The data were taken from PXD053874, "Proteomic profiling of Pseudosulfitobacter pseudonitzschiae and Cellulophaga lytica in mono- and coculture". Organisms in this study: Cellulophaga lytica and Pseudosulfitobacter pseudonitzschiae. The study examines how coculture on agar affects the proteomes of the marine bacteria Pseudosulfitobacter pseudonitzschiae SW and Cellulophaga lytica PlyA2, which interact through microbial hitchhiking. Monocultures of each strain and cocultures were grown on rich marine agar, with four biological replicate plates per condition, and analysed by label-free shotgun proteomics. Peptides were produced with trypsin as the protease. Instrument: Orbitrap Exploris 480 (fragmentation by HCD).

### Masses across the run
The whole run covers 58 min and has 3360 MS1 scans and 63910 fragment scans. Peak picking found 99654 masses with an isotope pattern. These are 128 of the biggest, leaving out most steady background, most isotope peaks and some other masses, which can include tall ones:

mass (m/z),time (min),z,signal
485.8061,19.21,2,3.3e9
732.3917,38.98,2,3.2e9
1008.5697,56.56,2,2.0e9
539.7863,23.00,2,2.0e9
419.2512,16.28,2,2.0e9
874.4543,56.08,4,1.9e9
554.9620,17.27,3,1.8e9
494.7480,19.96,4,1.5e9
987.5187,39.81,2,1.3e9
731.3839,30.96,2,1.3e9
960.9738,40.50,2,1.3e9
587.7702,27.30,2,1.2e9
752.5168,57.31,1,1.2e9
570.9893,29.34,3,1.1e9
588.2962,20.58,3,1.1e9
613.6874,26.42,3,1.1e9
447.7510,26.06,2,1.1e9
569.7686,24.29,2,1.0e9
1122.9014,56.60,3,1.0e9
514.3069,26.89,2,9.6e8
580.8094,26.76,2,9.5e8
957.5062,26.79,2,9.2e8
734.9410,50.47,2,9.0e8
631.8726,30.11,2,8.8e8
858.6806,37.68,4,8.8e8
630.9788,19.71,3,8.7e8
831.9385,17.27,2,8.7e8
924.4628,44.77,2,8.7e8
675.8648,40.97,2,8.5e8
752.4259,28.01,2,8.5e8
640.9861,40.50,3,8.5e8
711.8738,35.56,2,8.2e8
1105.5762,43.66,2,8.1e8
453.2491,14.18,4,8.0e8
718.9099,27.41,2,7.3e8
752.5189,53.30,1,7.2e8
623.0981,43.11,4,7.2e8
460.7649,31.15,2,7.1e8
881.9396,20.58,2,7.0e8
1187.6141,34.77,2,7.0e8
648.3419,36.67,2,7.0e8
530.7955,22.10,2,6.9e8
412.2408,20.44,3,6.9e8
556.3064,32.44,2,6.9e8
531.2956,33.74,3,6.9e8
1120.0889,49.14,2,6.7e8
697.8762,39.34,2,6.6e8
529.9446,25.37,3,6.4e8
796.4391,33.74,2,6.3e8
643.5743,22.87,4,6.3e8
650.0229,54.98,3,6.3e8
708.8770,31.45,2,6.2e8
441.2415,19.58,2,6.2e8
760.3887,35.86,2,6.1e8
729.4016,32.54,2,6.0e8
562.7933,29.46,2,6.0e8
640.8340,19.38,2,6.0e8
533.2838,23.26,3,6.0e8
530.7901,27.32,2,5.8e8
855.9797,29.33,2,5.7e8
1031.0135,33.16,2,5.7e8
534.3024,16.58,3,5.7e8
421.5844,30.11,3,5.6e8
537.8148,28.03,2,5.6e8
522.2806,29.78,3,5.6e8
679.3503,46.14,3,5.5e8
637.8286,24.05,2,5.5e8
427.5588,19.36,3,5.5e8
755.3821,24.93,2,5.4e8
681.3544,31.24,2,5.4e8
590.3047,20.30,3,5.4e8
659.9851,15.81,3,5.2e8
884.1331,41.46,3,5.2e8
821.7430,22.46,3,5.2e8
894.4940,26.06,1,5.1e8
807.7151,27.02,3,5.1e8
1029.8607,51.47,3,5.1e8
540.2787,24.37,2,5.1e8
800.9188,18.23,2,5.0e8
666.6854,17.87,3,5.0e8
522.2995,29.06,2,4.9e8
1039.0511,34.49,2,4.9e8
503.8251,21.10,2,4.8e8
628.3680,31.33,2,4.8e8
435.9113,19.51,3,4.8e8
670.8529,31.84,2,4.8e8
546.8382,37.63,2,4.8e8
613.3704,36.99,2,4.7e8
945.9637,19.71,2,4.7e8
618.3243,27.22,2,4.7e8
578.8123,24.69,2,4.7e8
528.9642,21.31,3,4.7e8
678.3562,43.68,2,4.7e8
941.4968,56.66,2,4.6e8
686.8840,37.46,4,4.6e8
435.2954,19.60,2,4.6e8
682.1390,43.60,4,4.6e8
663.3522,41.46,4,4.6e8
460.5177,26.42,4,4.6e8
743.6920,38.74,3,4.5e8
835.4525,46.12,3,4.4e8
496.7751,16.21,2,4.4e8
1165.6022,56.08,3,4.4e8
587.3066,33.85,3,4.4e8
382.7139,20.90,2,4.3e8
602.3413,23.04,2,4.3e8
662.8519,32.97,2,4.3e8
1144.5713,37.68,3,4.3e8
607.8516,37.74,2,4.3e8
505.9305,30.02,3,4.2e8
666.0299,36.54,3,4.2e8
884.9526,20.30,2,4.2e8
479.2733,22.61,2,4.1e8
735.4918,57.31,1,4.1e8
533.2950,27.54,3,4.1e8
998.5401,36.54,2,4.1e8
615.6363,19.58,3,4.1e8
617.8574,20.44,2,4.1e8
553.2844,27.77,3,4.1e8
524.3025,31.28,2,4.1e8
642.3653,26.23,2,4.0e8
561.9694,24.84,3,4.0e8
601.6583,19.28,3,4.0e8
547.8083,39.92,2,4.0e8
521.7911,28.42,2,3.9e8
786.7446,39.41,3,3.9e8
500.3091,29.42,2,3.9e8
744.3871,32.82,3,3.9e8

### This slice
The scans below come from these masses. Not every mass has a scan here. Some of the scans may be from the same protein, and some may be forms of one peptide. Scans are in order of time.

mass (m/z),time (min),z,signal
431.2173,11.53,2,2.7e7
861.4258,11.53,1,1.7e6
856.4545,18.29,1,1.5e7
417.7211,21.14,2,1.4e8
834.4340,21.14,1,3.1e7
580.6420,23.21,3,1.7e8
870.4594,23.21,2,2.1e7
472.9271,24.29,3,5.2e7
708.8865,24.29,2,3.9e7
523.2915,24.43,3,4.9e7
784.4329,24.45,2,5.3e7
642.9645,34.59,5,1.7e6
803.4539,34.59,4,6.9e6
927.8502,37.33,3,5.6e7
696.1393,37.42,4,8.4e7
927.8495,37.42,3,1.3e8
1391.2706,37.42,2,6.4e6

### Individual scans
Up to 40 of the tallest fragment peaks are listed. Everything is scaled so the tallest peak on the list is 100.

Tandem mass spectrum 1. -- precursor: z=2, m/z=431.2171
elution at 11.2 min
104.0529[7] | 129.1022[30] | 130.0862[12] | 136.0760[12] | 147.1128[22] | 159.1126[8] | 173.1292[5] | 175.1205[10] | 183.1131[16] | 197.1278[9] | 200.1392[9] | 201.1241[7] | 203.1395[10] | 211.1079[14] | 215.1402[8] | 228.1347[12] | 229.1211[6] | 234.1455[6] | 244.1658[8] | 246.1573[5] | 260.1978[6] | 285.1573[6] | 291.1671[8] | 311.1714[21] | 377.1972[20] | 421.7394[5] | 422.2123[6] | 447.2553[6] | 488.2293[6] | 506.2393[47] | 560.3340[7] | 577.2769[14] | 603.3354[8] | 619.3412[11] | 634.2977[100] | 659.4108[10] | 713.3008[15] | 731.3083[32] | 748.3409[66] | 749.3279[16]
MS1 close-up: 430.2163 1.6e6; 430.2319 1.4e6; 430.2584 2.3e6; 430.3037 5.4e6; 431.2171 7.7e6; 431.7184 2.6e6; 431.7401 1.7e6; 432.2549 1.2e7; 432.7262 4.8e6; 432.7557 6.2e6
Candidate: LNGAEMAR (confidence 99%)
Protein: Small ribosomal subunit protein uS3 (rpsC, F0REZ8)
Interpreted peaks: y1 175.1205 | y2 246.1573 | y3 377.1972 | y4 506.2393 | y5 577.2769 | y6 634.2977 | y7 748.3409 | b2 228.1347 | b3 285.1573 | y4-H2O 488.2293 | y7-NH3 731.3083 | b2-NH3 211.1079 | a2 200.1392 | prec-H2O++ 422.2123 | immonium M 104.0529

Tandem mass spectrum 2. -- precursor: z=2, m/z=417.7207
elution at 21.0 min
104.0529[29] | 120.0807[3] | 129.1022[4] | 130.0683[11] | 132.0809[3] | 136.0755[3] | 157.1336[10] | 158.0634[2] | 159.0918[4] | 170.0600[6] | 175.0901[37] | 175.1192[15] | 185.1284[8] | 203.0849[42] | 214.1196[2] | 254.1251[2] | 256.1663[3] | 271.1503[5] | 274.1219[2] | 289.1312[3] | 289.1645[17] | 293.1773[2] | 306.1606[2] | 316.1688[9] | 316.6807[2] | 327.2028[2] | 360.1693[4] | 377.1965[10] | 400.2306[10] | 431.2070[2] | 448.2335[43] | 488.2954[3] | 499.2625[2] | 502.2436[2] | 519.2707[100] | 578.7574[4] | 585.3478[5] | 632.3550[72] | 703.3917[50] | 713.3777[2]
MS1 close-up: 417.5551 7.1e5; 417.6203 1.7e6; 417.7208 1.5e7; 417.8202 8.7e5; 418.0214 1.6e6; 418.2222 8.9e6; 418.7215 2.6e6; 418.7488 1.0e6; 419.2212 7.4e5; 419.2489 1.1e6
Candidate: MAIAAAMR (confidence 99%)
Protein: Small ribosomal subunit protein uS3 (rpsC, F0REZ8)
Interpreted peaks: y1 175.1192 | y2 306.1606 | y3 377.1965 | y4 448.2335 | y5 519.2707 | y6 632.3550 | y6++ 316.6807 | y7 703.3917 | b2 203.0849 | b3 316.1688 | y2-NH3 289.1312 | y3-NH3 360.1693 | y4-NH3 431.2070 | y5-NH3 502.2436 | a2 175.0901 | AI-CO internal 157.1336 | AI internal 185.1284 | AAA internal 214.1196 | AIA internal 256.1663 | AAM internal 274.1219 | AIAA internal 327.2028 | immonium M 104.0529

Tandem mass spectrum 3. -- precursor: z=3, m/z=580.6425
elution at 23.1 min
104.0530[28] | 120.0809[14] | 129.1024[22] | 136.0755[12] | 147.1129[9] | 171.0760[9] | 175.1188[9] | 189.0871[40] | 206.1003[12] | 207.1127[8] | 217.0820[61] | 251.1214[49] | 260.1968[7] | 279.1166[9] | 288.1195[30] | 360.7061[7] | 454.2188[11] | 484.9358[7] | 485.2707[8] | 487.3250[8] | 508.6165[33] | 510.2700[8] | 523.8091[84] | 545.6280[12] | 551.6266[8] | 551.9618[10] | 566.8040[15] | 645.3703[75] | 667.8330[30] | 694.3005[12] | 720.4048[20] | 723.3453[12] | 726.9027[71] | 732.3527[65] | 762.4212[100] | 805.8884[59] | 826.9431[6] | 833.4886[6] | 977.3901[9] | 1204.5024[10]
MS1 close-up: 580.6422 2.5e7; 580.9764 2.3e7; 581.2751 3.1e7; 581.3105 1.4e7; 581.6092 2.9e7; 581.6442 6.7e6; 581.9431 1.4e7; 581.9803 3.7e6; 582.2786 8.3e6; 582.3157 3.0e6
Candidate: SEAYKDGRIPLSTFR (confidence 99%)
Protein: Small ribosomal subunit protein uS3 (rpsC, F0REZ8)
Interpreted peaks: y1 175.1188 | y4 510.2700 | y6 720.4048 | y6++ 360.7061 | y7 833.4886 | y9++ 523.8091 | y11++ 645.3703 | y12++ 726.9027 | y12+++ 484.9358 | y13++ 762.4212 | y13+++ 508.6165 | y14++ 826.9431 | y14+++ 551.6266 | b2 217.0820 | b3 288.1195 | b6 694.3005 | b8++ 454.2188 | a2 189.0871 | immonium F 120.0809 | immonium Y 136.0755 | y12+++ isotope 485.2707 | y14+++ isotope 551.9618

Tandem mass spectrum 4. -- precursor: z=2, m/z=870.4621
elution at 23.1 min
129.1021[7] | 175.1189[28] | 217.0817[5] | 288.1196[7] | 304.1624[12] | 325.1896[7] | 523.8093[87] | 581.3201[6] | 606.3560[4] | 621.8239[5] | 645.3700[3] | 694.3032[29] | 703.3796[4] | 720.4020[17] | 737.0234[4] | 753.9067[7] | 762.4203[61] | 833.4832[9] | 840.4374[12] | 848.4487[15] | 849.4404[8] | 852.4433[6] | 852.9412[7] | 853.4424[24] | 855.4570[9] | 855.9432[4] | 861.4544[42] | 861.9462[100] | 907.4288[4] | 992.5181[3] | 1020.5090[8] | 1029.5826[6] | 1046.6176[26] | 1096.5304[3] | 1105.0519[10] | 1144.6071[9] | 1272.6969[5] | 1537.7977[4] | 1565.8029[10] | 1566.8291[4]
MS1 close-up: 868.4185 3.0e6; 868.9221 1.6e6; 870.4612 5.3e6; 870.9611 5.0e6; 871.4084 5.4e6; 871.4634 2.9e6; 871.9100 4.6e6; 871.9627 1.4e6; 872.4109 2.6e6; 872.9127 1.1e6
The same neutral mass as scan 3, in a different charge state and at about the same time. Shared peaks include scan 3's b3, b6, y1, y6, y7, y9++, y11++ and y13++.
Candidate: SEAYKDGRIPLSTFR (confidence 99%)
Protein: Small ribosomal subunit protein uS3 (rpsC, F0REZ8)
Interpreted peaks: y1 175.1189 | y6 720.4020 | y7 833.4832 | y9 1046.6176 | y9++ 523.8093 | y10++ 581.3201 | y11++ 645.3700 | y13++ 762.4203 | b2 217.0817 | b3 288.1196 | b6 694.3032 | b8 907.4288 | b9 1020.5090 | b14 1565.8029 | y6-NH3 703.3796 | y9-NH3 1029.5826 | y10-NH3 1144.6071 | y11-NH3 1272.6969 | y13-NH3++ 753.9067 | a9 992.5181 | a14 1537.7977 | prec-H2O++ 861.4544 | prec-NH3++ 861.9462

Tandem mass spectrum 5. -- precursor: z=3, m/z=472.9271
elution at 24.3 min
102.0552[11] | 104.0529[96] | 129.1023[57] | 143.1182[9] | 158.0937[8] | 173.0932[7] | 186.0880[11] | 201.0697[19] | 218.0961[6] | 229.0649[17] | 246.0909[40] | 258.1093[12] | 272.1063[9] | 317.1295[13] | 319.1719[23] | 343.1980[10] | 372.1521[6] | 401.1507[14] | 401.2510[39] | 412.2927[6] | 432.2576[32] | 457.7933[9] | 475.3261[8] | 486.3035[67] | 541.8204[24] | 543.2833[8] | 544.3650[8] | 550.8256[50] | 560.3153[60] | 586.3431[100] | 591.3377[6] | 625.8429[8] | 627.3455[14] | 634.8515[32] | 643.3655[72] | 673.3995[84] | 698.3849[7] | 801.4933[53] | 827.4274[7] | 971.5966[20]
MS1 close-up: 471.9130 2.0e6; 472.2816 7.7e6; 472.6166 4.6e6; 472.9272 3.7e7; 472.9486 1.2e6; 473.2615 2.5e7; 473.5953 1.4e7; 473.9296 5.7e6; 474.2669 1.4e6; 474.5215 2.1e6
Candidate: MNAEGIKIQISGR (confidence 99%)
Protein: Small ribosomal subunit protein uS3 (rpsC, F0REZ8)
Interpreted peaks: y3 319.1719 | y4 432.2576 | y5 560.3153 | y6 673.3995 | y7 801.4933 | y7++ 401.2510 | y8++ 457.7933 | y9 971.5966 | y9++ 486.3035 | y10++ 550.8256 | y11++ 586.3431 | y12++ 643.3655 | b2 246.0909 | b3 317.1295 | y1-NH3 158.0937 | y5-NH3 543.2833 | y10-H2O++ 541.8204 | y12-NH3++ 634.8515 | b2-NH3 229.0649 | a2 218.0961 | NA internal 186.0880 | AEG internal 258.1093 | NAEG internal 372.1521 | GIKI internal 412.2927 | immonium E 102.0552 | immonium M 104.0529

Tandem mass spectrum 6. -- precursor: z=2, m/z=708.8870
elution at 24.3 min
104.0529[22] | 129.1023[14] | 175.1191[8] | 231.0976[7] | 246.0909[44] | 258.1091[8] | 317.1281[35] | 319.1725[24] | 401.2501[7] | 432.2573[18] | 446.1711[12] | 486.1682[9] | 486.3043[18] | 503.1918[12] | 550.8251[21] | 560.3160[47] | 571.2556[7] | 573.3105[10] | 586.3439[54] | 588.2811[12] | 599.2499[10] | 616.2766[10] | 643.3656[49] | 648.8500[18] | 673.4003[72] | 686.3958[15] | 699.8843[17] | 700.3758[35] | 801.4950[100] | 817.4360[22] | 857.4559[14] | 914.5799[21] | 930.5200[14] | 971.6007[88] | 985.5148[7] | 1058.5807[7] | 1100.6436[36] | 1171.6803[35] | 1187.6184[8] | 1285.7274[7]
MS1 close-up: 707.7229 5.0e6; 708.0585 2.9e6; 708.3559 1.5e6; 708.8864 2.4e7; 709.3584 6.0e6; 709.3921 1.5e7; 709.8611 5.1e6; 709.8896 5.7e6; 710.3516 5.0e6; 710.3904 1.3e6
The same neutral mass as scan 5, at another charge and at about the same time. Recurring here: that scan's y6, y7, y7++, y9, y9++, y10++, y11++ and y12++.
Candidate: MNAEGIKIQISGR (confidence 99%)
Protein: Small ribosomal subunit protein uS3 (rpsC, F0REZ8)
Interpreted peaks: y1 175.1191 | y3 319.1725 | y4 432.2573 | y5 560.3160 | y6 673.4003 | y7 801.4950 | y7++ 401.2501 | y8 914.5799 | y9 971.6007 | y9++ 486.3043 | y10 1100.6436 | y10++ 550.8251 | y11 1171.6803 | y11++ 586.3439 | y12 1285.7274 | y12++ 643.3656 | b2 246.0909 | b3 317.1281 | b4 446.1711 | b5 503.1918 | b6 616.2766 | b8 857.4559 | b9 985.5148 | b5-NH3 486.1682 | b6-NH3 599.2499 | a6 588.2811 | prec-H2O++ 699.8843 | prec-NH3++ 700.3758 | AEG internal 258.1091 | immonium M 104.0529

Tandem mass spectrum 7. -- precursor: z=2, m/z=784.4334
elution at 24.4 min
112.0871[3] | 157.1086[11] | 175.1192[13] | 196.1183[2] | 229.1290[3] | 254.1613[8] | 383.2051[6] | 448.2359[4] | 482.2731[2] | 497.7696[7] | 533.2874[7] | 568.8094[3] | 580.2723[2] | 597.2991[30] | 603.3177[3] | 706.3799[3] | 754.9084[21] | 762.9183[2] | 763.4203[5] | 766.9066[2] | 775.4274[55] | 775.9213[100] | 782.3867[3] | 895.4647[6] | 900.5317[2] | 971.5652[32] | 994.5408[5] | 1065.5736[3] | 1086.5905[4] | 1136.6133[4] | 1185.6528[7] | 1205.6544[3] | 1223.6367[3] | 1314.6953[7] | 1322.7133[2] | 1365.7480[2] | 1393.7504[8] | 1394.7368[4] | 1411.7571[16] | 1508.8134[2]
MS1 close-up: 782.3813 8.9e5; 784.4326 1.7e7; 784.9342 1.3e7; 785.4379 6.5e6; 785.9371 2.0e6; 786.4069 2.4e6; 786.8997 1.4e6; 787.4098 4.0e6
Candidate: RPEVDANLVAASVAR (confidence 99%)
Protein: Small ribosomal subunit protein uS3 (rpsC, F0REZ8)
Interpreted peaks: y1 175.1192 | y9 900.5317 | y10 971.5652 | y11 1086.5905 | y12 1185.6528 | y13 1314.6953 | y14 1411.7571 | y14++ 706.3799 | b2 254.1613 | b3 383.2051 | b4 482.2731 | b5 597.2991 | b7 782.3867 | b8 895.4647 | b8++ 448.2359 | b9 994.5408 | b9++ 497.7696 | b10 1065.5736 | b10++ 533.2874 | b11 1136.6133 | b11++ 568.8094 | b12 1223.6367 | b13 1322.7133 | b14 1393.7504 | y1-H2O 157.1086 | y2-NH3 229.1290 | y14-NH3 1394.7368 | b5-NH3 580.2723 | b12-H2O++ 603.3177 | a14 1365.7480 | prec-H2O++ 775.4274 | prec-NH3++ 775.9213 | immonium R-NH3 112.0871

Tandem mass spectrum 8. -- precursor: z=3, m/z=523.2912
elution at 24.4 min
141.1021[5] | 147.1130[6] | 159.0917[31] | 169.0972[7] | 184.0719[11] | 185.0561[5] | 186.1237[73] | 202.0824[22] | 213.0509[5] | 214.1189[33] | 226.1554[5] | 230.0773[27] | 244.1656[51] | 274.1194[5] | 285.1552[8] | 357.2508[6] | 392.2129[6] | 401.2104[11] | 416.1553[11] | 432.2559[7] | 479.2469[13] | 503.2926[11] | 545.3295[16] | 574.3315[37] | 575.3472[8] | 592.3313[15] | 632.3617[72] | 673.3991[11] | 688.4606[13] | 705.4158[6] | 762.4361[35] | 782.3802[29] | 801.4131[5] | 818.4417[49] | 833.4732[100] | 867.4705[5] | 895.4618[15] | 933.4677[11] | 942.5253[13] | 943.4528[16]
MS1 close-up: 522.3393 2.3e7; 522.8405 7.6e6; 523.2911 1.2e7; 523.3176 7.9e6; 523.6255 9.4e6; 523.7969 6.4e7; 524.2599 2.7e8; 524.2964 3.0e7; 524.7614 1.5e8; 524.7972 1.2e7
Candidate: RPEVDANLVAASVAR (confidence 90%)
Protein: Small ribosomal subunit protein uS3 (rpsC, F0REZ8)
Interpreted peaks: y4 432.2559 | y5 503.2926 | y6 574.3315 | y7 673.3991 | b7 782.3802 | b8 895.4618 | a8 867.4705
Likely interfering peptide: NDWSSTLPK (2+), giving y1 147.1130 | b2 230.0773 | y2 244.1656 | y3 357.2508 | b3 416.1553 | y5 545.3295 | y6 632.3617 | y7 818.4417 | y8 933.4677

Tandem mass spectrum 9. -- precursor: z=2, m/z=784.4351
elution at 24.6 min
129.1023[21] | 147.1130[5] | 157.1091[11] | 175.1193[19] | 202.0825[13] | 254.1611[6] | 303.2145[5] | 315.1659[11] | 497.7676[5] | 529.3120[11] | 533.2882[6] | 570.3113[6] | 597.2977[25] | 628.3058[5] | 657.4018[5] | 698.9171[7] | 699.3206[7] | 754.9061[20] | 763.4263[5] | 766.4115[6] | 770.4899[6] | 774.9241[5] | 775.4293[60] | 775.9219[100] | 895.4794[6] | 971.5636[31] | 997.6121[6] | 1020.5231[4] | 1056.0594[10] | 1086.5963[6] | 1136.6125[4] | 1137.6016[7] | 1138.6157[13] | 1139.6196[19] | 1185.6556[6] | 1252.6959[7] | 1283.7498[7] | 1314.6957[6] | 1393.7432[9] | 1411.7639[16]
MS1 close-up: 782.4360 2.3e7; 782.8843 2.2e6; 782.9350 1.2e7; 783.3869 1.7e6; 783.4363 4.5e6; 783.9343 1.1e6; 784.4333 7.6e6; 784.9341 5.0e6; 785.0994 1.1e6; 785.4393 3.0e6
The same precursor as scan 7 and at about the same time. Shared peaks include scan 7's b11, b14, y1, y10, y11, y12, y13 and y14.
Candidate: RPEVDANLVAASVAR (confidence 99%)
Protein: Small ribosomal subunit protein uS3 (rpsC, F0REZ8)
Interpreted peaks: y1 175.1193 | y10 971.5636 | y11 1086.5963 | y12 1185.6556 | y13 1314.6957 | y14 1411.7639 | b2 254.1611 | b5 597.2977 | b8 895.4794 | b9++ 497.7676 | b10++ 533.2882 | b11 1136.6125 | b14 1393.7432 | y1-H2O 157.1091 | prec-H2O++ 775.4293 | prec-NH3++ 775.9219

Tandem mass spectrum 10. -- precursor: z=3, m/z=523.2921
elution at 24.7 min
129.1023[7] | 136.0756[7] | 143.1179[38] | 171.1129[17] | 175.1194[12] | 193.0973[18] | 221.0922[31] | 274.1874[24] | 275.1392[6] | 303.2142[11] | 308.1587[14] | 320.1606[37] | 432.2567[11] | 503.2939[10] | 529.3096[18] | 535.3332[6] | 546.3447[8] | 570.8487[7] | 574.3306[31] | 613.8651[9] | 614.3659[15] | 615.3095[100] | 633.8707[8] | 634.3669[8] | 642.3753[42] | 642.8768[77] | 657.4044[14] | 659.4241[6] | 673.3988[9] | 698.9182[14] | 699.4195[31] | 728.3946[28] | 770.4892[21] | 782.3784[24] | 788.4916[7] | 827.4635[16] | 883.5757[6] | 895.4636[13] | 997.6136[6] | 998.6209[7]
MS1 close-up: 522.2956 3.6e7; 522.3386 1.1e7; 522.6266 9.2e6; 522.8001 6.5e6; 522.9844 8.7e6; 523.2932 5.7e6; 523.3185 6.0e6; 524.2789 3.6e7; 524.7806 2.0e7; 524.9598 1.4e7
The same neutral mass as scan 7, in a different charge state and at about the same time. Shared peaks include scan 7's b7, b8 and y1.
Candidate: RPEVDANLVAASVAR (confidence 90%)
Protein: Small ribosomal subunit protein uS3 (rpsC, F0REZ8)
Interpreted peaks: y1 175.1194 | y4 432.2567 | y5 503.2939 | y6 574.3306 | y7 673.3988 | b7 782.3784 | b8 895.4636
Likely interfering peptide: GLIGSAANIIKPEKR (3+), giving b2 171.1129 | y2 303.2142 | y4 529.3096 | y5 657.4044 | y6 770.4892 | y7 883.5757 | y8 997.6136

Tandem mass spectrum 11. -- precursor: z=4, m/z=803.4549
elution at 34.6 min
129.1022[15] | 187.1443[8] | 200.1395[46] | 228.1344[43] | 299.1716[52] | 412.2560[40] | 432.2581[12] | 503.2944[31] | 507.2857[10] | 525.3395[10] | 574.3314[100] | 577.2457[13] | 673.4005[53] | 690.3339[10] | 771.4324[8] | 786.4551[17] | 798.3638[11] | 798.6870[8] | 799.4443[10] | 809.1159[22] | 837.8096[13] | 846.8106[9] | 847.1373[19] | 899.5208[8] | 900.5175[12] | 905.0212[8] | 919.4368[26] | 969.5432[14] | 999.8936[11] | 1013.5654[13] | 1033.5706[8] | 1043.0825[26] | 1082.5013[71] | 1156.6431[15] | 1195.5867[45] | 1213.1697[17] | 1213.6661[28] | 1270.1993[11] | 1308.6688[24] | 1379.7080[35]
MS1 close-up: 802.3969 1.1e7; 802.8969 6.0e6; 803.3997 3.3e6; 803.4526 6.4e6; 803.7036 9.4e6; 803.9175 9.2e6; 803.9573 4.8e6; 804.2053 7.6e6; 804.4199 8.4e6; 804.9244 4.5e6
Against scan 10, the neutral mass is about 1642.94 Da heavier. Recurring here: that scan's y4, y5, y6 and y7.
Candidate: ITSKEVQINIFEIKRPEVDANLVAASVAR (confidence 90%)
Protein: Small ribosomal subunit protein uS3 (rpsC, F0REZ8)
Interpreted peaks: y4 432.2581 | y5 503.2944 | y6 574.3314 | y7 673.4005 | y17++ 905.0212 | y18++ 969.5432 | y19++ 1043.0825 | y21++ 1156.6431 | y21+++ 771.4324 | b8 899.5208 | b9 1013.5654 | b9++ 507.2857 | b21++ 1213.1697 | b21+++ 809.1159 | b22+++ 846.8106 | b4-H2O 412.2560 | a2 187.1443 | b21++ isotope 1213.6661
Likely interfering peptide: NIALIYTQLGEDEK (2+), giving b2 228.1344 | b3 299.1716 | b5 525.3395 | y5 577.2457 | y6 690.3339 | y8 919.4368 | y9 1082.5013 | y10 1195.5867 | y11 1308.6688 | y12 1379.7080

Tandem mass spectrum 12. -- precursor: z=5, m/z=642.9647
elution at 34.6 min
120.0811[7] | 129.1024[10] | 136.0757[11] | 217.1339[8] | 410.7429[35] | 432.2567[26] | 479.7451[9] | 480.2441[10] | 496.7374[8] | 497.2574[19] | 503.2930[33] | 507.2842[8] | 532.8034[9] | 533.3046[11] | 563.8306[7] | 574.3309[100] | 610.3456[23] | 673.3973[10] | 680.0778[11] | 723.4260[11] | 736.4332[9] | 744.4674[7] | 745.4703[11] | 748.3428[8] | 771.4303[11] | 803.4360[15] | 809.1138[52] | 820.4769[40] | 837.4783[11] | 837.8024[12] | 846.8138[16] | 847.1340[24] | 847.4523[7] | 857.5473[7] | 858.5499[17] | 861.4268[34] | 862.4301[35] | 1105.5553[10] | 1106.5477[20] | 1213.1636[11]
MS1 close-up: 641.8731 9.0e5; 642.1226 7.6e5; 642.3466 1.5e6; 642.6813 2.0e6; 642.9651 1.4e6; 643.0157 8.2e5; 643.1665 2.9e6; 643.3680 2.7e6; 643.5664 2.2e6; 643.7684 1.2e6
Same neutral mass as scan 11, in a different charge state and at about the same time. Recurring here: that scan's b21++, b21+++, b22+++, y4, y5, y6, y7 and y21+++.
Candidate: ITSKEVQINIFEIKRPEVDANLVAASVAR (confidence 90%)
Protein: Small ribosomal subunit protein uS3 (rpsC, F0REZ8)
Interpreted peaks: y4 432.2567 | y5 503.2930 | y6 574.3309 | y7 673.3973 | y21+++ 771.4303 | b9++ 507.2842 | b10++ 563.8306 | b21++ 1213.1636 | b21+++ 809.1138 | b22+++ 846.8138 | immonium F 120.0811

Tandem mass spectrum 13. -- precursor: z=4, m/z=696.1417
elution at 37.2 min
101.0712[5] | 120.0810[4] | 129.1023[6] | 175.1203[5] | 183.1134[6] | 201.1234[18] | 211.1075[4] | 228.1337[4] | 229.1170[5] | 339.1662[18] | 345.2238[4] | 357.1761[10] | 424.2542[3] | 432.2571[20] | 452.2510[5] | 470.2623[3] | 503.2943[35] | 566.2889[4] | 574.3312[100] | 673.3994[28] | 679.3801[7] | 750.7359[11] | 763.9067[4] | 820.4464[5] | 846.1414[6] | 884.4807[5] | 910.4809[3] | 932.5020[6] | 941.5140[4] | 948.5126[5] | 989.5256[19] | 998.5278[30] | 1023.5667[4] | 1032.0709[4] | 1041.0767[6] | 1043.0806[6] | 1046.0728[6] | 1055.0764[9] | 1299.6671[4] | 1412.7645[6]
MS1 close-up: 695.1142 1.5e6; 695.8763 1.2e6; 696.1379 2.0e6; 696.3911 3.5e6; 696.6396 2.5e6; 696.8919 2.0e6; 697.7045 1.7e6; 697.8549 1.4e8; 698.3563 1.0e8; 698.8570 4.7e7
Relative to scan 12, this peptide measures about 429.25 Da lighter. Shared peaks include that scan's y4, y5, y6 and y7. Shifted by that mass, divided by the ion's charge: that scan's b21++ to 998.5278 (b17++ here).
Candidate: EVQINIFEIKRPEVDANLVAASVAR (confidence 99%)
Protein: Small ribosomal subunit protein uS3 (rpsC, F0REZ8)
Interpreted peaks: y1 175.1203 | y3 345.2238 | y4 432.2571 | y5 503.2943 | y6 574.3312 | y7 673.3994 | y19++ 1043.0806 | b2 229.1170 | b3 357.1761 | b4 470.2623 | b16++ 941.5140 | b17++ 998.5278 | b18++ 1055.0764 | b23+++ 846.1414 | b2-H2O 211.1075 | b3-H2O 339.1662 | b4-H2O 452.2510 | b5-H2O 566.2889 | b6-H2O 679.3801 | b16-H2O++ 932.5020 | b17-H2O++ 989.5256 | b18-H2O++ 1046.0728 | a2 201.1234 | VQ internal 228.1337 | immonium Q 101.0712 | immonium F 120.0810

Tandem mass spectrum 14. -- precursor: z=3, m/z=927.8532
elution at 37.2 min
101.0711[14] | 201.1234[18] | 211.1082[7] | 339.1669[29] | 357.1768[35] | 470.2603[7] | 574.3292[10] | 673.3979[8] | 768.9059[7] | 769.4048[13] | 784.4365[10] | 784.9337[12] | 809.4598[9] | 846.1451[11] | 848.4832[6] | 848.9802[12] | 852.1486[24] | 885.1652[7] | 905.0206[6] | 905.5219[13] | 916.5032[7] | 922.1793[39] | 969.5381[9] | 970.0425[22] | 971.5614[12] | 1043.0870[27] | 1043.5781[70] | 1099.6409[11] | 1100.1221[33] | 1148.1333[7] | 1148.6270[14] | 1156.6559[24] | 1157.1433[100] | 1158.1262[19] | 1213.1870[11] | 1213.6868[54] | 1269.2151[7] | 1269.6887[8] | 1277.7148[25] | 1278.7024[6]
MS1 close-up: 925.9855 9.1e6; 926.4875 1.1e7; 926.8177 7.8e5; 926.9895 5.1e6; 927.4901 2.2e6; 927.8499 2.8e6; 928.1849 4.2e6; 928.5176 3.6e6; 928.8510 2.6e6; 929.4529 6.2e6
The same neutral mass as scan 13, in a different charge state and at about the same time. The peaks in common include scan 13's b3, b4, y6, y7 and y19++.
Candidate: EVQINIFEIKRPEVDANLVAASVAR (confidence 90%)
Protein: Small ribosomal subunit protein uS3 (rpsC, F0REZ8)
Interpreted peaks: y6 574.3292 | y7 673.3979 | y10 971.5614 | y15++ 784.4365 | y17++ 905.0206 | y18++ 969.5381 | y19++ 1043.0870 | y21++ 1156.6559 | y22++ 1213.1870 | b3 357.1768 | b4 470.2603 | b14++ 848.4832 | y21-NH3++ 1148.1333 | b2-H2O 211.1082 | b3-H2O 339.1669 | a2 201.1234 | prec-NH3+++ 922.1793 | immonium Q 101.0711 | y15++ isotope 784.9337 | b14++ isotope 848.9802 | y17++ isotope 905.5219 | y21-NH3++ isotope 1148.6270

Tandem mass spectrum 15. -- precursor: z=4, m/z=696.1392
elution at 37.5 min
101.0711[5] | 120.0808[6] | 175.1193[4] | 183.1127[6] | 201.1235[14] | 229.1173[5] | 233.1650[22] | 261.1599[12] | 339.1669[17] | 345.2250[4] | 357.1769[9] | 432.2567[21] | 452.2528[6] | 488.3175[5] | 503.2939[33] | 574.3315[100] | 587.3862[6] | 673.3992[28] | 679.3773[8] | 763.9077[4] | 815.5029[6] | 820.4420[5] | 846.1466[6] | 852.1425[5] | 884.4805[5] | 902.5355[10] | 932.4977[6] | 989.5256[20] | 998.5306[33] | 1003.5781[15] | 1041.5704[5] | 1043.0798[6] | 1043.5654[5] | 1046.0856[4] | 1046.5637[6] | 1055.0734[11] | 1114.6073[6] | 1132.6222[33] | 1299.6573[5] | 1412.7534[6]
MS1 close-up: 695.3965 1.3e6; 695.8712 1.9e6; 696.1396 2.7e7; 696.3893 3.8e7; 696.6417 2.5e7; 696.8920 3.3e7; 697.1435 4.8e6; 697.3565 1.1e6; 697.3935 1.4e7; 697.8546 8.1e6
The same precursor as scan 13 and at about the same time. The peaks in common include that scan's b18++, y1, y3, y4, y5, y6, y7 and y19++.
Candidate: EVQINIFEIKRPEVDANLVAASVAR (confidence 90%)
Protein: Small ribosomal subunit protein uS3 (rpsC, F0REZ8)
Interpreted peaks: y1 175.1193 | y3 345.2250 | y4 432.2567 | y5 503.2939 | y6 574.3315 | y7 673.3992 | y19++ 1043.0798 | b2 229.1173 | b3 357.1769 | b17++ 998.5306 | b18++ 1055.0734 | b3-H2O 339.1669 | b4-H2O 452.2528 | b6-H2O 679.3773 | b16-H2O++ 932.4977 | b17-H2O++ 989.5256 | b18-NH3++ 1046.5637 | a2 201.1235 | IF-CO internal 233.1650 | IF internal 261.1599 | immonium Q 101.0711 | immonium F 120.0808

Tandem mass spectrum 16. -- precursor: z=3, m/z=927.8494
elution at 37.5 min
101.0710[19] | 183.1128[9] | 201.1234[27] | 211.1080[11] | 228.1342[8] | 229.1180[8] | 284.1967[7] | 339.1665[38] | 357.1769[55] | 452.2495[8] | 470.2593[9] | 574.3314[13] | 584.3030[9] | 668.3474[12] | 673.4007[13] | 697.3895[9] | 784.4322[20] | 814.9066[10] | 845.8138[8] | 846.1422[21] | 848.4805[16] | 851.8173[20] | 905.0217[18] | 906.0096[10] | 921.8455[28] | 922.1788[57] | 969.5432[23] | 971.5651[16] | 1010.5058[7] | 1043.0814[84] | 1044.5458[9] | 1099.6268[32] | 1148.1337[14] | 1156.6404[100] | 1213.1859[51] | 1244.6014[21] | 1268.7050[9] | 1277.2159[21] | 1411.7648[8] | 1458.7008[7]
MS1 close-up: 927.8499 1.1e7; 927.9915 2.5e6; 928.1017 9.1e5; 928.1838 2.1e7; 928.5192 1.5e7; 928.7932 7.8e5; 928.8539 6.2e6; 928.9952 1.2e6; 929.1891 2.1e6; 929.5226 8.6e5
Same neutral mass as scan 15, in a different charge state and at about the same time. The peaks in common include scan 15's b2, b3, y6, y7 and y19++.
Candidate: EVQINIFEIKRPEVDANLVAASVAR (confidence 99%)
Protein: Small ribosomal subunit protein uS3 (rpsC, F0REZ8)
Interpreted peaks: y6 574.3314 | y7 673.4007 | y10 971.5651 | y14 1411.7648 | y15++ 784.4322 | y17++ 905.0217 | y18++ 969.5432 | y19++ 1043.0814 | y20++ 1099.6268 | y21++ 1156.6404 | y22++ 1213.1859 | y23++ 1277.2159 | y23+++ 851.8173 | b2 229.1180 | b3 357.1769 | b4 470.2593 | b5 584.3030 | b6 697.3895 | b14++ 848.4805 | b23++ 1268.7050 | y21-NH3++ 1148.1337 | b2-H2O 211.1080 | b3-H2O 339.1665 | b4-H2O 452.2495 | a2 201.1234 | prec-H2O+++ 921.8455 | prec-NH3+++ 922.1788 | VQ internal 228.1342 | LVA internal 284.1967 | immonium Q 101.0710

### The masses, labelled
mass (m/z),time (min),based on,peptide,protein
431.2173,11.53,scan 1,LNGAEMAR,rpsC
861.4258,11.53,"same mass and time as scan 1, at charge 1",LNGAEMAR,rpsC
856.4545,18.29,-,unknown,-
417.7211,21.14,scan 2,MAIAAAMR,rpsC
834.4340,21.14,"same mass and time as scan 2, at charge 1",MAIAAAMR,rpsC
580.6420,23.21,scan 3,SEAYKDGRIPLSTFR,rpsC
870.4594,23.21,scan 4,SEAYKDGRIPLSTFR,rpsC
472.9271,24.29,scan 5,MNAEGIKIQISGR,rpsC
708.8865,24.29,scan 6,MNAEGIKIQISGR,rpsC
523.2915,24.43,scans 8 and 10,RPEVDANLVAASVAR,rpsC
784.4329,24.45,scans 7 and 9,RPEVDANLVAASVAR,rpsC
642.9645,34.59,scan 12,ITSKEVQINIFEIKRPEVDANLVAASVAR,rpsC
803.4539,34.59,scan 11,ITSKEVQINIFEIKRPEVDANLVAASVAR,rpsC
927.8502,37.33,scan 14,EVQINIFEIKRPEVDANLVAASVAR,rpsC
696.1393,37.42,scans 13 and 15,EVQINIFEIKRPEVDANLVAASVAR,rpsC
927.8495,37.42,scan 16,EVQINIFEIKRPEVDANLVAASVAR,rpsC
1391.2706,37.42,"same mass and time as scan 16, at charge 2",EVQINIFEIKRPEVDANLVAASVAR,rpsC

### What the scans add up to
- Scans 1, 2, 3, 4, 5, 6, 7, 8, 9, 10, 11, 12, 13, 14, 15 and 16: 7 peptides of Small ribosomal subunit protein uS3 (rpsC, F0REZ8). These scans cover residues 93-121 and 135-178 of its 238 residues.